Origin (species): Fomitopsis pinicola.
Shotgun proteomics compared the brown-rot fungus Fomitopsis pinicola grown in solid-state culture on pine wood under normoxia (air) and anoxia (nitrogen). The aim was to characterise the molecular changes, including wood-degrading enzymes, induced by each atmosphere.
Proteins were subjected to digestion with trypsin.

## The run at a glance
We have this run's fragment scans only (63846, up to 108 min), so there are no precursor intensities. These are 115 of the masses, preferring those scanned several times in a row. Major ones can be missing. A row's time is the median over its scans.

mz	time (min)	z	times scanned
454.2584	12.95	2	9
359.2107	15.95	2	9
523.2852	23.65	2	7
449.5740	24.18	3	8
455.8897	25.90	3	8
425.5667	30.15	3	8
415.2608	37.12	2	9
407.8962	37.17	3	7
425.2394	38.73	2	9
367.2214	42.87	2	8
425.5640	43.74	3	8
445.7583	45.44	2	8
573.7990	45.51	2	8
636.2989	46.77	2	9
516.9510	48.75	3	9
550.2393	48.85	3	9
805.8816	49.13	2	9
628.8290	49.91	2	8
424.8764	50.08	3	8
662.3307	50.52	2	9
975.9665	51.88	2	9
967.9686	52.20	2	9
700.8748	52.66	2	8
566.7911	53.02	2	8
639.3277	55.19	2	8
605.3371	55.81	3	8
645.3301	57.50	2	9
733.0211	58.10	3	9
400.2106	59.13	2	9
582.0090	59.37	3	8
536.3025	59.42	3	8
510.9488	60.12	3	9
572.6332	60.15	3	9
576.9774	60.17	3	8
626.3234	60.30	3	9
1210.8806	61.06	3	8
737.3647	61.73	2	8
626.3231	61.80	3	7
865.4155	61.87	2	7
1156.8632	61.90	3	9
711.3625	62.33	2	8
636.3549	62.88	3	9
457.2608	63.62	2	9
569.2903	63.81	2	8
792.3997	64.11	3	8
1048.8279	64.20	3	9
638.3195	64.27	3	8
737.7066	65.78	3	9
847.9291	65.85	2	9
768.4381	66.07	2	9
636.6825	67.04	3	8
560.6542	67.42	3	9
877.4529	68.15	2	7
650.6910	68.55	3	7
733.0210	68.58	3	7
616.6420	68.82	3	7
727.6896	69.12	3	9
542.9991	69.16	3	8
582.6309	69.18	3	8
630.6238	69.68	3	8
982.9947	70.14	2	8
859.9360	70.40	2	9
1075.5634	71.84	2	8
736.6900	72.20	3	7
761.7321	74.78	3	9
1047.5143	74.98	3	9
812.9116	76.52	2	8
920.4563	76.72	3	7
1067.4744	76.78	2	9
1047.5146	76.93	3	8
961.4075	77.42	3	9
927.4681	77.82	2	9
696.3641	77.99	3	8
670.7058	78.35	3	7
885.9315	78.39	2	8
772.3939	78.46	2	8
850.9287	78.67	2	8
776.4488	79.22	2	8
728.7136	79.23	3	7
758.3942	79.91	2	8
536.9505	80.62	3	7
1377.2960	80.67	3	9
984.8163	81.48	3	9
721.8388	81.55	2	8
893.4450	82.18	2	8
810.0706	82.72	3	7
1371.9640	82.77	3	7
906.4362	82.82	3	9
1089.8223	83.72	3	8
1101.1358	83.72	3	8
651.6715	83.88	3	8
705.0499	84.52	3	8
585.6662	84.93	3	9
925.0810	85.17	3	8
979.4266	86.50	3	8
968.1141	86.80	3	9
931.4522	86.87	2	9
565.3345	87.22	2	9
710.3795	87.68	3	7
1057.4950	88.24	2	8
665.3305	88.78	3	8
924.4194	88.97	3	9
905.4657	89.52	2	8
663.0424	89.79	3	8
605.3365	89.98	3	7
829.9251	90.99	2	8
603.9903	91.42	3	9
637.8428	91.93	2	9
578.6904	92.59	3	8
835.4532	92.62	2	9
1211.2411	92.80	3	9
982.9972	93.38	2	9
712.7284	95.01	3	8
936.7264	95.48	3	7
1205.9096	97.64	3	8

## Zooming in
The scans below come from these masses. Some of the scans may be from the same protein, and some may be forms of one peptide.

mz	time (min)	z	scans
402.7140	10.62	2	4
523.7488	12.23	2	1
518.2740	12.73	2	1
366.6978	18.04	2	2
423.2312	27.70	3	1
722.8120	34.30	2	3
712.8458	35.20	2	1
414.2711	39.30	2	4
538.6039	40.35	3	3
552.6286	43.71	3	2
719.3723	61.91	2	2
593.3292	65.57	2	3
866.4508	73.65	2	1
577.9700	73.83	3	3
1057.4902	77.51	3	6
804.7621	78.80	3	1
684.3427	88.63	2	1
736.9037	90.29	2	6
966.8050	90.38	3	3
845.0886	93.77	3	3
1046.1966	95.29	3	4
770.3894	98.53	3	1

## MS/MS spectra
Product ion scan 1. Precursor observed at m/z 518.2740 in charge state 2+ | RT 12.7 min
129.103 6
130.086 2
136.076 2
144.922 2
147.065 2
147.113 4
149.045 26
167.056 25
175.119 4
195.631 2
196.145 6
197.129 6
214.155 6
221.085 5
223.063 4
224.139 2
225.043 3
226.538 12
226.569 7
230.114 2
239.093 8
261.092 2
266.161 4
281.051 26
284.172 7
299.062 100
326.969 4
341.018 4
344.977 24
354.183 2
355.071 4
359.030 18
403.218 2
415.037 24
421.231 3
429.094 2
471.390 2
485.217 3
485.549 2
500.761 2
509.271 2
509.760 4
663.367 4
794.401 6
Fragment ions: y(1) +K = 147.113, y(2) +H = 284.172, y(3) +H = 421.231, y(5) +EL = 663.367, y(6) +M = 794.401, y(1)-H2O = 129.103, y(1)-NH3 = 130.086, y(2)-H2O = 266.161, y(3)-H2O = 403.218, b(2)-H2O = 224.139, a(2) = 214.155, parent-H2O^2 = 509.271, parent-NH3^2 = 509.760
Top candidate: QIMELHHK (confidence 90%)
Source protein: Superoxide dismutase (FOMPIDRAFT_1025222, S8F5D8, Fomitopsis schrenkii)

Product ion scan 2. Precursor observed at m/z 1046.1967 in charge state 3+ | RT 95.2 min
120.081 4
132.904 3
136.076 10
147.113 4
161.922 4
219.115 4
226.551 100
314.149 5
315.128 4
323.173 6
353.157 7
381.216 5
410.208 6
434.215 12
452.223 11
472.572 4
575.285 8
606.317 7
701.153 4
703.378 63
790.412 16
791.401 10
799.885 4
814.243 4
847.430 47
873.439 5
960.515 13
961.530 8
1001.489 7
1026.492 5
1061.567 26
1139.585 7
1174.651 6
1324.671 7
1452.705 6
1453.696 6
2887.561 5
Fragment ions: y(1) +K = 147.113, y(3) +SF = 381.216, y(5) +PQ = 606.317, y(6) +P = 703.378, y(7) +S = 790.412, y(8) +G = 847.430, y(9) +L = 960.515, y(10) +T = 1061.567, y(11) +I = 1174.651, b(4) = 353.157, b(5) +V = 452.223, b(10) = 1026.492, b(11) +L = 1139.585, b(13) +NA = 1324.671, b(14) +Q = 1452.705, b(5)-H2O = 434.215, b(15)-NH3^2 = 799.885, internal FA = 219.115, internal PPQ = 323.173, internal PLSNY = 575.285, immonium F = 120.081, immonium Y = 136.076, b(14) M+1 = 1453.696
Top candidate: GGHTVPLSNYLNAQYFAEITLGSPPQSFK (confidence 99%)
Source protein: Peptidase A1 domain-containing protein (FOMPIDRAFT_1022337, S8EKF6, Fomitopsis schrenkii)

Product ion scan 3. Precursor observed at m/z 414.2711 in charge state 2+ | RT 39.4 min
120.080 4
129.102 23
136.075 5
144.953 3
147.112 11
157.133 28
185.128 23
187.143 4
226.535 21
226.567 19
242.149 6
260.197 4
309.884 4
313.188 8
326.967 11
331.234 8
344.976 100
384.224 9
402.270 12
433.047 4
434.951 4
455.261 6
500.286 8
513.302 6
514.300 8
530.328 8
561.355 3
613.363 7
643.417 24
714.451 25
Fragment ions: y(1) +K = 147.112, y(2) +L = 260.197, y(3) +A = 331.234, y(4) +A = 402.270, y(5) +Q = 530.328, y(6) +L = 643.417, y(7) +A = 714.451, b(2) +IA = 185.128, y(1)-H2O = 129.102, y(5)-NH3 = 513.302, a(2) = 157.133, internal ALQ = 313.188, internal ALQA = 384.224
Top candidate: IALQAALK (confidence 99%)
Source protein: Superoxide dismutase (FOMPIDRAFT_1025222, S8F5D8, Fomitopsis schrenkii)

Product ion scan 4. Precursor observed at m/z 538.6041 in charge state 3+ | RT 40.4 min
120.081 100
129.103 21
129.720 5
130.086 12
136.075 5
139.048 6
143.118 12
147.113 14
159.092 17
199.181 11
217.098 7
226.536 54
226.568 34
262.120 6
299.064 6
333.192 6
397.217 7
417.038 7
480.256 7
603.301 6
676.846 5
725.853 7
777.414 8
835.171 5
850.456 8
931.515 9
Fragment ions: y(1) +K = 147.113, y(2) +W = 333.192, y(3) +F = 480.256, y(12)^2 = 676.846, b(2) +FN = 262.120, y(1)-H2O = 129.103, y(1)-NH3 = 130.086, immonium F = 120.081, immonium W = 159.092
Top candidate: FNGGGHINHSLFWK (confidence 90%)
Source protein: Superoxide dismutase (FOMPIDRAFT_1025222, S8F5D8, Fomitopsis schrenkii)

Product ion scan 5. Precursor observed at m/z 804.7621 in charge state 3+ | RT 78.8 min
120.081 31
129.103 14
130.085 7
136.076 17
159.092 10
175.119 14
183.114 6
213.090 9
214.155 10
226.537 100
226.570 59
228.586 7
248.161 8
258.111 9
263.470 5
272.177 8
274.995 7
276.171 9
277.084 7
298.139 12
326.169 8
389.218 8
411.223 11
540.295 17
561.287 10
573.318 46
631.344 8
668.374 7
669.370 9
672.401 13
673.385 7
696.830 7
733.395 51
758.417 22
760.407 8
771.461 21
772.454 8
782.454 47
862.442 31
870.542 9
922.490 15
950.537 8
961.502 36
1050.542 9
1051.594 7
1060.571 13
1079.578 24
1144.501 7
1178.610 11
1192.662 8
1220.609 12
Fragment ions: y(1) +R = 175.119, y(6) = 733.395, y(7) +E = 862.442, y(8) +V = 961.502, y(9) +V = 1060.571, y(10) +C(cam) = 1220.609, b(6) = 669.370, b(7) +L = 782.454, b(9) +PA = 950.537, b(10) +E = 1079.578, b(10)^2 = 540.295, b(11) +L = 1192.662, internal PAE = 298.139, internal VEP = 326.169, internal LPAE = 411.223, immonium Y = 136.076
Top candidate: IGRDNILPAELC(cam)VVEPGQLYR (confidence 99%)
Source protein: Piwi domain-containing protein (FOMPIDRAFT_1111804, S8EIZ4, Fomitopsis schrenkii)

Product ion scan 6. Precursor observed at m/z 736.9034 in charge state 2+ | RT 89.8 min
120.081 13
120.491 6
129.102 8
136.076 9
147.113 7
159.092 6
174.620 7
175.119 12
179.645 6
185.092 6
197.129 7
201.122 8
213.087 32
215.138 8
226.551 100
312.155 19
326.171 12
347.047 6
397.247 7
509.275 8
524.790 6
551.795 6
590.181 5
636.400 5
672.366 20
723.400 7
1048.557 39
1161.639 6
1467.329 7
Fragment ions: y(1) +K = 147.113, y(5) = 509.275, y(7) +TL = 723.400, y(10) +PDL = 1048.557, y(10)^2 = 524.790, y(11) +L = 1161.639, b(2) +VP = 197.129, b(3) +D = 312.155, y(1)-H2O = 129.102, internal PDL = 326.171, immonium F = 120.081
Top candidate: VPDLPDLTLTFGGK (confidence 90%)
Source protein: Peptidase A1 domain-containing protein (FOMPIDRAFT_1022337, S8EKF6, Fomitopsis schrenkii)

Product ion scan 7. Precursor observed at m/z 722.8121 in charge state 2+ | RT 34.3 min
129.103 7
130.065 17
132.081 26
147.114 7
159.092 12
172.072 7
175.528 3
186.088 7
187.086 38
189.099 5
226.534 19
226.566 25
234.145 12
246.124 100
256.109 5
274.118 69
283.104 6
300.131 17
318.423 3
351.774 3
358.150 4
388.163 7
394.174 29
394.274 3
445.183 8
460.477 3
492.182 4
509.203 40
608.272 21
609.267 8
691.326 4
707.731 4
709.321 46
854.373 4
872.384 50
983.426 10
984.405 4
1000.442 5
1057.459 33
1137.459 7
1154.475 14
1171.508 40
Fragment ions: y(1) +K = 147.114, y(2) +S = 234.145, y(3) +C(cam) = 394.174, y(4) +D = 509.203, y(5) +V = 608.272, y(6) +T = 709.321, y(7) +Y = 872.384, y(8) +Q = 1000.442, y(9) +G = 1057.459, y(10) +N = 1171.508, b(2) +SW = 274.118, b(3) +N = 388.163, b(4) +G = 445.183, y(1)-H2O = 129.103, y(4)-NH3 = 492.182, y(7)-H2O = 854.373, y(8)-NH3 = 983.426, y(10)-NH3 = 1154.475, b(2)-H2O = 256.109, a(2) = 246.124, internal NG = 172.072, internal GQ = 186.088, internal NGQ = 300.131, internal WNG = 358.150, immonium W = 159.092
Top candidate: SWNGQYTVDC(cam)SK (confidence 99%)
Source protein: Peptidase A1 domain-containing protein (FOMPIDRAFT_1022337, S8EKF6, Fomitopsis schrenkii)

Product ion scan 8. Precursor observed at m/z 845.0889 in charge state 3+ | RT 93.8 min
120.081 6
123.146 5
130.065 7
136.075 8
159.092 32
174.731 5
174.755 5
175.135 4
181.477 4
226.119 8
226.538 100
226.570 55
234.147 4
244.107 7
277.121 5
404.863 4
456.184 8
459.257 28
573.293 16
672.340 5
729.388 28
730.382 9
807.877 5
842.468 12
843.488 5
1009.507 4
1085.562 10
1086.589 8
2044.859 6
Fragment ions: y(2) +SK = 234.147, y(4) +PQ = 459.257, y(5) +N = 573.293, y(7) +GV = 729.388, y(8) +L = 842.468, y(10) +GW = 1085.562, b(2) +EF = 277.121, immonium F = 120.081, immonium W = 159.092
Top candidate: EFNTVTAGIQGSGWGWLGVNPQSK (confidence 90%)
Source protein: Superoxide dismutase (FOMPIDRAFT_1025222, S8F5D8, Fomitopsis schrenkii)

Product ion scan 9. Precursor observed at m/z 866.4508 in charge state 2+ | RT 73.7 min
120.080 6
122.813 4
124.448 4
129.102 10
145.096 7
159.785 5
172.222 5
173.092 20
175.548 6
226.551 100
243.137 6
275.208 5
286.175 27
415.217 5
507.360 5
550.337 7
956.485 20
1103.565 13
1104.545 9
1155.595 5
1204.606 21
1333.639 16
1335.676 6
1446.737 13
Fragment ions: y(2) +KK = 275.208, y(4) +QF = 550.337, y(8) = 956.485, y(9) +F = 1103.565, y(10) +T = 1204.606, y(11) +E = 1333.639, y(12) +L = 1446.737, b(2) +TA = 173.092, b(3) +I = 286.175, y(1)-H2O = 129.102, a(2) = 145.096, immonium F = 120.080
Top candidate: TAILETFGSFDQFKK (confidence 99%)
Source protein: Superoxide dismutase (FOMPIDRAFT_1025222, S8F5D8, Fomitopsis schrenkii)

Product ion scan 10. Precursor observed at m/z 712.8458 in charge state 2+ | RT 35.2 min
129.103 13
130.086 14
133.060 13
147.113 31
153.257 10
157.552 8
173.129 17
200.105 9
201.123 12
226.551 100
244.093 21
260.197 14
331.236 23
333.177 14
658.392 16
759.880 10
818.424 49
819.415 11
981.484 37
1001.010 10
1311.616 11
Fragment ions: y(1) +K = 147.113, y(2) +L = 260.197, y(3) +A = 331.236, y(6) +NNV = 658.392, y(7) +C(cam) = 818.424, y(8) +Y = 981.484, y(11) +SDQ = 1311.616, b(2) +LS = 201.123, y(1)-H2O = 129.103, y(1)-NH3 = 130.086, a(2) = 173.129, internal DQ = 244.093
Top candidate: LSDQYC(cam)NNVALK (confidence 99%)
Source protein: Piwi domain-containing protein (FOMPIDRAFT_1111804, S8EIZ4, Fomitopsis schrenkii)

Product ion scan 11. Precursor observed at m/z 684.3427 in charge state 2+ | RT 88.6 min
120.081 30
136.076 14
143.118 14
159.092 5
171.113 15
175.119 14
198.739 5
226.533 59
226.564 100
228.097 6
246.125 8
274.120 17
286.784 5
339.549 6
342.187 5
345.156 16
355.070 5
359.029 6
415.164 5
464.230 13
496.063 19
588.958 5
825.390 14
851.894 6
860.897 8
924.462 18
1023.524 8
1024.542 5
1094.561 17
Fragment ions: y(1) +R = 175.119, y(4) +SMA = 464.230, y(7) +VFD = 825.390, y(8) +V = 924.462, y(9) +V = 1023.524, y(10) +A = 1094.561, b(2) +SW = 274.120, b(3) +A = 345.156, a(2) = 246.125, immonium F = 120.081, immonium W = 159.092
Top candidate: SWAVVVFDSMAR (confidence 99%)
Source protein: Piwi domain-containing protein (FOMPIDRAFT_1111804, S8EIZ4, Fomitopsis schrenkii)

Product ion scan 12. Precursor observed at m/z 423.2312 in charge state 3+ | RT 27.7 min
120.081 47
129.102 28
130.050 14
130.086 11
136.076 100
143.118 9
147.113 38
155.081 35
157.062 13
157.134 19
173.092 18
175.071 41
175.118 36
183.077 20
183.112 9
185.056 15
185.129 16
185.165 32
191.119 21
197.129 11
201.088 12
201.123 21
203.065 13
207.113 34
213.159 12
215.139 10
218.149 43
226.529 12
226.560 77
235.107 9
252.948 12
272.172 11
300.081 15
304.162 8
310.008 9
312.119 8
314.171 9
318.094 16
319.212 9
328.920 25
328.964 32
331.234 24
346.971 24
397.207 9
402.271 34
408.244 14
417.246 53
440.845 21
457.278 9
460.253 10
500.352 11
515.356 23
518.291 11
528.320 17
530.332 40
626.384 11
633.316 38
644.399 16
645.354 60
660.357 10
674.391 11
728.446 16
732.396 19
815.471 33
Fragment ions: y(1) +R = 175.118, y(2) +P = 272.172, y(4) +QK = 528.320, y(6) +SI = 728.446, y(7) +S = 815.471, y(7)^2 = 408.244, b(2) +YA = 235.107, a(2) = 207.113, internal SIQK = 457.278, immonium F = 120.081, immonium Y = 136.076
Top candidate: YAAFSSIQKPR (confidence 99%)
Source protein: Piwi domain-containing protein (FOMPIDRAFT_1111804, S8EIZ4, Fomitopsis schrenkii)
Likely co-fragmented peptide: DSDILER, charge 2, m/z 424.21; its peaks: b(2) = 203.065, y(2) = 304.162, b(3) = 318.094, y(3) = 417.246, y(4) = 530.332, y(5) = 645.354

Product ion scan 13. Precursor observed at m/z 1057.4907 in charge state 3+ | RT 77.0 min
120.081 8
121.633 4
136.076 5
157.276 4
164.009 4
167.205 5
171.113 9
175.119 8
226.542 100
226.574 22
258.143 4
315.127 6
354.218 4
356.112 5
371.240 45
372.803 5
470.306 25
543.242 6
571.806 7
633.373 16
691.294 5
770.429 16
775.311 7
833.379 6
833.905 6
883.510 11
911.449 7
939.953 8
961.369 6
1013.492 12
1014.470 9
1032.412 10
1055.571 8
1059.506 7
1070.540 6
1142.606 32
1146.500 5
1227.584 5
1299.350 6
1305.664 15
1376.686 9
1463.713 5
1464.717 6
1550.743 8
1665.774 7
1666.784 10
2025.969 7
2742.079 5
Fragment ions: y(1) +R = 175.119, y(3) +PV = 371.240, y(4) +V = 470.306, y(5) +Y = 633.373, y(6) +H = 770.429, y(7) +I = 883.510, y(9) +GD = 1055.571, y(10) +S = 1142.606, y(10)^2 = 571.806, y(11) +Y = 1305.664, y(12) +A = 1376.686, y(13) +S = 1463.713, y(14) +S = 1550.743, y(15) +D = 1665.774, y(17)^2 +GV = 911.449, y(18)^2 +G = 939.953, y(19) +F = 2025.969, y(19)^2 = 1013.492, b(2) +LG = 171.113, b(3) +S = 258.143, b(8) = 775.311, b(10) +GE = 961.369, b(11) +A = 1032.412, y(3)-NH3 = 354.218, immonium F = 120.081, immonium Y = 136.076, y(13) M+1 = 1464.717, y(15) M+1 = 1666.784
Top candidate: LGSSEEDGGEAIFGGVDSSAYSGDIHYVPVR (confidence 99%)
Source protein: Peptidase A1 domain-containing protein (FOMPIDRAFT_1022337, S8EKF6, Fomitopsis schrenkii)

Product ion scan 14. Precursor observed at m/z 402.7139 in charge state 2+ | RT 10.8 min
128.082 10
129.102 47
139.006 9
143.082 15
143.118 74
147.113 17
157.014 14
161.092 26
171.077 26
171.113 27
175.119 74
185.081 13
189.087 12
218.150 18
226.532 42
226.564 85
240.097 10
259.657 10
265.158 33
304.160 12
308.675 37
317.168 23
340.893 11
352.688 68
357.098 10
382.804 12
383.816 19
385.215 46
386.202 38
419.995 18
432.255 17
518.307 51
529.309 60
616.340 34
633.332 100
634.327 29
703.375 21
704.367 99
Fragment ions: y(1) +R = 175.119, y(2) +E = 304.160, y(3) +K = 432.255, y(4) +P = 529.309, y(4)^2 = 265.158, y(5) +S = 616.340, y(5)^2 = 308.675, y(6) +S = 703.375, b(2) +TS = 189.087, b(2)-H2O = 171.077, a(2) = 161.092
Top candidate: TSSPKER (confidence 99%)
Source protein: Superoxide dismutase (FOMPIDRAFT_1025222, S8F5D8, Fomitopsis schrenkii)

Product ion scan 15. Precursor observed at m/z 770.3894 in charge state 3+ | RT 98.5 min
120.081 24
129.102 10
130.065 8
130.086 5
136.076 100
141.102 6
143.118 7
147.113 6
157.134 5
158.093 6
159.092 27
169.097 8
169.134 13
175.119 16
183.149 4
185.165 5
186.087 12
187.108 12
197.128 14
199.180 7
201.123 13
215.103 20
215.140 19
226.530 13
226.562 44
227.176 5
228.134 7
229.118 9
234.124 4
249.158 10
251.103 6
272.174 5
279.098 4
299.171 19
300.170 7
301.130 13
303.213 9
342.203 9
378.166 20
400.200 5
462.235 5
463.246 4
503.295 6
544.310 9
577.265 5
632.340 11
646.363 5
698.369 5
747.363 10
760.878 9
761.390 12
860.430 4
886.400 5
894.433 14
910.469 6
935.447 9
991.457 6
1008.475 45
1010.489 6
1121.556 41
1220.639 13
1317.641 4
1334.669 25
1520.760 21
Fragment ions: y(1) +R = 175.119, y(2) +K = 303.213, y(4) +AE = 503.295, y(5) +E = 632.340, y(6) +D = 747.363, y(7) +F = 894.433, y(8) +N = 1008.475, y(9) +I = 1121.556, y(10) +V = 1220.639, y(11) +N = 1334.669, y(12) +W = 1520.760, y(12)^2 = 760.878, b(2) +VD = 215.103, b(3) +Y = 378.166, y(1)-NH3 = 158.093, y(8)-NH3 = 991.457, y(11)-NH3 = 1317.641, a(2) = 187.108, internal NA = 186.087, internal LN = 228.134, internal DY-CO = 251.103, internal IW-CO = 272.174, internal DY = 279.098, internal LNA = 299.171, internal IW = 300.170, internal WN = 301.130, internal WNV = 400.200, internal YLNA = 462.235, immonium F = 120.081, immonium Y = 136.076, immonium W = 159.092
Top candidate: VDYLNAIWNVINFDEAEKR (confidence 99%)
Source protein: Superoxide dismutase (FOMPIDRAFT_1025222, S8F5D8, Fomitopsis schrenkii)

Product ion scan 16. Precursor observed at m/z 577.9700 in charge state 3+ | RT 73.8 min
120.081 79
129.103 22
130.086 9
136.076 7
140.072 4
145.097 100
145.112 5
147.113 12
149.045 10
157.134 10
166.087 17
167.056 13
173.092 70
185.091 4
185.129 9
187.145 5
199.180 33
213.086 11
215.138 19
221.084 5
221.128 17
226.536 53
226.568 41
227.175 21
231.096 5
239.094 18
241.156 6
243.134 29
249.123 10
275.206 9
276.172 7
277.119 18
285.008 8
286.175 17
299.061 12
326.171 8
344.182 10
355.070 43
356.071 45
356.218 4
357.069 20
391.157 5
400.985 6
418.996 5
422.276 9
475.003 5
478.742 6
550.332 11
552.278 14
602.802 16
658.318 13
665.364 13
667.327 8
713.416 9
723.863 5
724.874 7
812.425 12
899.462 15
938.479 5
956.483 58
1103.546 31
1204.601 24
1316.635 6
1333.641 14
Same neutral mass as scan 9, in a different charge state and at about the same time. Recurring here: that scan's b(2), b(3), y(2), y(4), y(8), y(9), y(10) and y(11).
Fragment ions: y(1) +K = 147.113, y(2) +K = 275.206, y(3) +F = 422.276, y(4) +Q = 550.332, y(5) +D = 665.364, y(6) +F = 812.425, y(7) +S = 899.462, y(8) +G = 956.483, y(8)^2 = 478.742, y(9) +F = 1103.546, y(9)^2 = 552.278, y(10) +T = 1204.601, y(10)^2 = 602.802, y(11) +E = 1333.641, y(11)^2 = 667.327, y(12)^2 +L = 723.863, b(2) +TA = 173.092, b(3) +I = 286.175, y(1)-H2O = 129.103, y(1)-NH3 = 130.086, y(8)-H2O = 938.479, y(11)-H2O^2 = 658.318, a(2) = 145.097, internal AI-CO = 157.134, internal AI = 185.129, internal IL-CO = 199.180, internal ET-H2O = 213.086, internal LE-CO = 215.138, internal TF-CO = 221.128, internal IL = 227.175, internal ET = 231.096, internal LE = 243.134, internal TF = 249.123, internal FK = 276.172, internal LET-H2O = 326.171, internal LET = 344.182, internal ILE = 356.218, immonium F = 120.081
Top candidate: TAILETFGSFDQFKK (confidence 99%)
Source protein: Superoxide dismutase (FOMPIDRAFT_1025222, S8F5D8, Fomitopsis schrenkii)

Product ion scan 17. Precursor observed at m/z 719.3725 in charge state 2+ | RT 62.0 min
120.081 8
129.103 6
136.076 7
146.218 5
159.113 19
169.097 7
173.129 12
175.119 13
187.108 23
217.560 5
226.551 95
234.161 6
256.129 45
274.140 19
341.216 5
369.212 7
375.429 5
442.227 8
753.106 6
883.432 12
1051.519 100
Fragment ions: y(1) +R = 175.119, y(7) = 883.432, y(9) +PA = 1051.519, b(2) +SV = 187.108, b(3) +S = 274.140, b(2)-H2O = 169.097, b(3)-H2O = 256.129, b(4)-H2O = 369.212, a(2) = 159.113, immonium Y = 136.076
Top candidate: SVSIPAPVYYADR (confidence 90%)
Source protein: Piwi domain-containing protein (FOMPIDRAFT_1111804, S8EIZ4, Fomitopsis schrenkii)

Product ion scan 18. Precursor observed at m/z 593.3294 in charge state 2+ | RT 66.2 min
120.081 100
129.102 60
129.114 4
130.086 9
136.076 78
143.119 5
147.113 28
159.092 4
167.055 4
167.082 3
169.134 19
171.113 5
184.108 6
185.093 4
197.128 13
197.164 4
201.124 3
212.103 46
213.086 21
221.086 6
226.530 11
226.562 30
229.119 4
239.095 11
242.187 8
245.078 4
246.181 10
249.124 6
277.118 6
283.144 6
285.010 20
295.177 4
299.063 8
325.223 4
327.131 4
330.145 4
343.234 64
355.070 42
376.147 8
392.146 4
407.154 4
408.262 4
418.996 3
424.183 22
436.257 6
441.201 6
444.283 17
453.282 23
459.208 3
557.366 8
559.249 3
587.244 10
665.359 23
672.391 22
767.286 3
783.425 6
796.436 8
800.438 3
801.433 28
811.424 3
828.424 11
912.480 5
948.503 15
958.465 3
Fragment ions: y(1) +K = 147.113, b(2) +VP = 197.128, y(1)-H2O = 129.102, y(1)-NH3 = 130.086, a(2) = 169.134, immonium F = 120.081
Top candidate: VPAEIGPDFLK (confidence 45%); else M(ox)HRKTIANAK (confidence 10%); else none of these (confidence 45%)
The evidence is split between these peptides.
Source protein: Piwi domain-containing protein (FOMPIDRAFT_1111804, S8EIZ4, Fomitopsis schrenkii), if the peptide is right
Likely co-fragmented peptide: KIPNPDYFEDLTPVK, charge 3, m/z 592.65; its peaks: b(2) = 242.187, y(2) = 246.181, y(3) = 343.234, y(4) = 444.283, b(4) = 453.282, y(5) = 557.366, b(6) = 665.359, y(6) = 672.391, y(7) = 801.433, b(7) = 828.424, y(8) = 948.503

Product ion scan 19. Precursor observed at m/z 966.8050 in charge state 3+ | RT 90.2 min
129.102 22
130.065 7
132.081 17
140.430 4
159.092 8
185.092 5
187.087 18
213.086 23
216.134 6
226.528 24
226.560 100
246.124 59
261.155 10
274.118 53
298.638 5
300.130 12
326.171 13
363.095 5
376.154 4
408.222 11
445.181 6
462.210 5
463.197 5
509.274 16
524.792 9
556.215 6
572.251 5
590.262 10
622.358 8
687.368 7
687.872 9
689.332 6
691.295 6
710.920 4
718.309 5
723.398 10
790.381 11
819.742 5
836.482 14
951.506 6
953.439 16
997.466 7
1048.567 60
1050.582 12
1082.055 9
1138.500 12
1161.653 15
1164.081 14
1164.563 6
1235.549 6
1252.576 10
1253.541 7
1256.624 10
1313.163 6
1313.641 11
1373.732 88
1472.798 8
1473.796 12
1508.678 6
Relative to scan 6, the neutral mass is about 1425.60 Da heavier. Shared peaks include that scan's y(5), y(7), y(10), y(10)^2 and y(11).
Fragment ions: y(3) +GGK = 261.155, y(4) +F = 408.222, y(5) +T = 509.274, y(6) +L = 622.358, y(7) +T = 723.398, y(8) +L = 836.482, y(9) +D = 951.506, y(10) +P = 1048.567, y(10)^2 = 524.792, y(11) +L = 1161.653, y(13) +PD = 1373.732, y(13)^2 = 687.368, y(14) +V = 1472.798, y(20)^2 = 1082.055, y(24)^2 = 1313.163, b(2) +SW = 274.118, b(4) +NG = 445.181, y(1)-H2O = 129.102, b(5)-NH3 = 556.215, a(2) = 246.124, internal PD-CO = 185.092, internal PD = 213.086, internal SK = 216.134, internal NGQ = 300.130, internal PDL = 326.171, internal DC(cam)S = 363.095, internal NGQY = 463.197, immonium W = 159.092, y(13)^2 M+1 = 687.872, y(14) M+1 = 1473.796
Top candidate: SWNGQYTVDC(cam)SKVPDLPDLTLTFGGK (confidence 99%)
Source protein: Peptidase A1 domain-containing protein (FOMPIDRAFT_1022337, S8EKF6, Fomitopsis schrenkii)

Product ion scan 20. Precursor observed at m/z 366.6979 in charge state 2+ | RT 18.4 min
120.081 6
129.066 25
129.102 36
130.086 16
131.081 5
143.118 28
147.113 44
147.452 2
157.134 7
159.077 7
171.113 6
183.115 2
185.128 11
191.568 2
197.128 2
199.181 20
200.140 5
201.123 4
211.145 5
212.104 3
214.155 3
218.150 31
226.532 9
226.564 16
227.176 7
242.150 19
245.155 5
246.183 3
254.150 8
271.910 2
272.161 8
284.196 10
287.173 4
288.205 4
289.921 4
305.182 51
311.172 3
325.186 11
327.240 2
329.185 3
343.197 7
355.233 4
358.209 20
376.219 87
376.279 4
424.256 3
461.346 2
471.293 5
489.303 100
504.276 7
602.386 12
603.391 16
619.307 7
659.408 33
Fragment ions: no ion series assigned
Top candidate: no confident match
Part of the spectrum fits: AGIIASAK, charge 2, m/z 365.73; its peaks: b(2) = 129.066, y(1) = 147.113, y(2) = 218.150, b(3) = 242.150, y(3) = 305.182, b(4) = 355.233, y(4) = 376.219, y(5) = 489.303, y(6) = 602.386, y(7) = 659.408

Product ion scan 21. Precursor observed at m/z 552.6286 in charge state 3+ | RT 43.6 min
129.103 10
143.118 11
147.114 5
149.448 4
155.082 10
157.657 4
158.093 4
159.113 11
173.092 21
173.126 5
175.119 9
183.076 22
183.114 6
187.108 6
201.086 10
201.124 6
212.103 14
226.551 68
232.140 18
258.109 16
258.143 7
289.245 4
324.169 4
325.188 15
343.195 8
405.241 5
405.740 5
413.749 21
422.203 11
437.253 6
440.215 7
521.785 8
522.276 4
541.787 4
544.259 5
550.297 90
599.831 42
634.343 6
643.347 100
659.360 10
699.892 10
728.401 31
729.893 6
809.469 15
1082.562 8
Fragment ions: y(1) +R = 175.119, y(2) +G = 232.140, y(7)^2 = 413.749, y(9)^2 +SE = 521.785, y(10)^2 +G = 550.297, y(11)^2 +V = 599.831, y(12)^2 +S = 643.347, y(13)^2 +L = 699.892, y(14)^2 +G = 728.401, b(2) +EA = 201.086, b(3) +G = 258.109, y(1)-NH3 = 158.093, y(7)-NH3 = 809.469, y(10)-NH3 = 1082.562, y(10)-NH3^2 = 541.787, y(12)-H2O^2 = 634.343, b(2)-H2O = 183.076, b(5)-H2O = 440.215, a(2) = 173.092, internal SV-CO = 159.113, internal LS-H2O = 183.114, internal SV = 187.108, internal LS = 201.124, internal GLS = 258.143
Top candidate: EAGLSVGSEPLRVEGR (confidence 99%)
Source protein: Piwi domain-containing protein (FOMPIDRAFT_1111804, S8EIZ4, Fomitopsis schrenkii)

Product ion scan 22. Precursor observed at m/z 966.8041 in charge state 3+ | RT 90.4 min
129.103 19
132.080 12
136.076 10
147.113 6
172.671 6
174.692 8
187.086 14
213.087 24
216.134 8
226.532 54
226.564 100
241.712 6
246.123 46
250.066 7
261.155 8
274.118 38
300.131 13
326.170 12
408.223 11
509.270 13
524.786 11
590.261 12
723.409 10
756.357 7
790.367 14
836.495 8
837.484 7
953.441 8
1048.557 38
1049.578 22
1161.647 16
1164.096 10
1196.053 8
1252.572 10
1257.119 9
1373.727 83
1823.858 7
Same precursor as scan 19 and at about the same time. Recurring here: scan 19's y(4), y(5), y(7), y(8), y(10), y(10)^2, y(11) and y(13).
Fragment ions: y(1) +K = 147.113, y(3) +GG = 261.155, y(4) +F = 408.223, y(5) +T = 509.270, y(7) +TL = 723.409, y(8) +L = 836.495, y(10) +PD = 1048.557, y(10)^2 = 524.786, y(11) +L = 1161.647, y(13) +PD = 1373.727, b(2) +SW = 274.118, y(1)-H2O = 129.103, a(2) = 246.123, internal PD = 213.087, internal SK = 216.134, internal NGQ = 300.131, internal PDL = 326.170, immonium Y = 136.076
Top candidate: SWNGQYTVDC(cam)SKVPDLPDLTLTFGGK (confidence 90%)
Source protein: Peptidase A1 domain-containing protein (FOMPIDRAFT_1022337, S8EKF6, Fomitopsis schrenkii)

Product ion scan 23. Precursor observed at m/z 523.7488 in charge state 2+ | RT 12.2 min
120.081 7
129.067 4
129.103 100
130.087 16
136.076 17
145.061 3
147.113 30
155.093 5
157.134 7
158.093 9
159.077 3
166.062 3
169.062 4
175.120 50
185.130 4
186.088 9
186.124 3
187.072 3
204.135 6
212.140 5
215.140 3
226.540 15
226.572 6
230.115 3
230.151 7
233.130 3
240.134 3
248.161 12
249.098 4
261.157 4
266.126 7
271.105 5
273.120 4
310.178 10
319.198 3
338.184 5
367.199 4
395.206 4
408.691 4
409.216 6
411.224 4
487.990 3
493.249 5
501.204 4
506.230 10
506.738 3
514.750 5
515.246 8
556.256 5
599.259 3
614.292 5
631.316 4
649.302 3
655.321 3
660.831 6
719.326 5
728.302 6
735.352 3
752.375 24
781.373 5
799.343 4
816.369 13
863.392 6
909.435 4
Fragment ions: y(1) +K = 147.113, y(2) +T = 248.161, y(3) +A = 319.198, y(7) = 781.373, y(8) +Q = 909.435, b(2) +HQ = 266.126, b(5) +DFA = 599.259, b(6) +E = 728.302, b(7) +A = 799.343, y(1)-H2O = 129.103, y(1)-NH3 = 130.087, y(2)-H2O = 230.151, b(2)-NH3 = 249.098, immonium F = 120.081
Top candidate: HQDFAEATK (confidence 99%)
Source protein: Peptidase A1 domain-containing protein (FOMPIDRAFT_1022337, S8EKF6, Fomitopsis schrenkii)

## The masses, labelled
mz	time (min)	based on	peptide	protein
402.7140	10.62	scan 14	TSSPKER	Superoxide dismutase (S8F5D8)
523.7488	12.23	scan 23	HQDFAEATK	Peptidase A1 domain-containing protein (S8EKF6)
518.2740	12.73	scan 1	QIMELHHK	Superoxide dismutase (S8F5D8)
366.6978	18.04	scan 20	unknown	-
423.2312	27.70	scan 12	YAAFSSIQKPR	Piwi domain-containing protein (S8EIZ4)
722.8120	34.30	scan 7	SWNGQYTVDC(cam)SK	Peptidase A1 domain-containing protein (S8EKF6)
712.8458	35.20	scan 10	LSDQYC(cam)NNVALK	Piwi domain-containing protein (S8EIZ4)
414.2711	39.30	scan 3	IALQAALK	Superoxide dismutase (S8F5D8)
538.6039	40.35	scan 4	FNGGGHINHSLFWK	Superoxide dismutase (S8F5D8)
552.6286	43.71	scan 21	EAGLSVGSEPLRVEGR	Piwi domain-containing protein (S8EIZ4)
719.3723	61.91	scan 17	SVSIPAPVYYADR	Piwi domain-containing protein (S8EIZ4)
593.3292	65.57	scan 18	VPAEIGPDFLK (only a guess)	Piwi domain-containing protein (S8EIZ4), if the peptide is right
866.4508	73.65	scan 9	TAILETFGSFDQFKK	Superoxide dismutase (S8F5D8)
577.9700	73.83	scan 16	TAILETFGSFDQFKK	Superoxide dismutase (S8F5D8)
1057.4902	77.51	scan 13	LGSSEEDGGEAIFGGVDSSAYSGDIHYVPVR	Peptidase A1 domain-containing protein (S8EKF6)
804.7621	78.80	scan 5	IGRDNILPAELC(cam)VVEPGQLYR	Piwi domain-containing protein (S8EIZ4)
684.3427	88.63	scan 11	SWAVVVFDSMAR	Piwi domain-containing protein (S8EIZ4)
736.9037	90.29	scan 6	VPDLPDLTLTFGGK	Peptidase A1 domain-containing protein (S8EKF6)
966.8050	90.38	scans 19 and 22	SWNGQYTVDC(cam)SKVPDLPDLTLTFGGK	Peptidase A1 domain-containing protein (S8EKF6)
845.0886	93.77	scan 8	EFNTVTAGIQGSGWGWLGVNPQSK	Superoxide dismutase (S8F5D8)
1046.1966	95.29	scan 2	GGHTVPLSNYLNAQYFAEITLGSPPQSFK	Peptidase A1 domain-containing protein (S8EKF6)
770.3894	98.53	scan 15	VDYLNAIWNVINFDEAEKR	Superoxide dismutase (S8F5D8)

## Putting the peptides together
- Scans 1, 3, 4, 8, 9, 14, 15 and 16: 7 peptides of Superoxide dismutase (FOMPIDRAFT_1025222, S8F5D8, Fomitopsis schrenkii). These scans cover residues 24-31, 51-79, 102-140 and 178-196 of its 206 residues.
- Scans 2, 6, 7, 13, 19, 22 and 23: 6 peptides of Peptidase A1 domain-containing protein (FOMPIDRAFT_1022337, S8EKF6, Fomitopsis schrenkii). These scans cover residues 90-118, 188-196, 245-275 and 329-354 of its 416 residues.
- Scans 5, 10, 11, 12, 17 and 21: 6 peptides of Piwi domain-containing protein (FOMPIDRAFT_1111804, S8EIZ4, Fomitopsis schrenkii). These scans cover residues 180-200, 247-262, 301-312, 393-404, 465-475 and 653-665 of its 718 residues. Scan 18 may belong here too.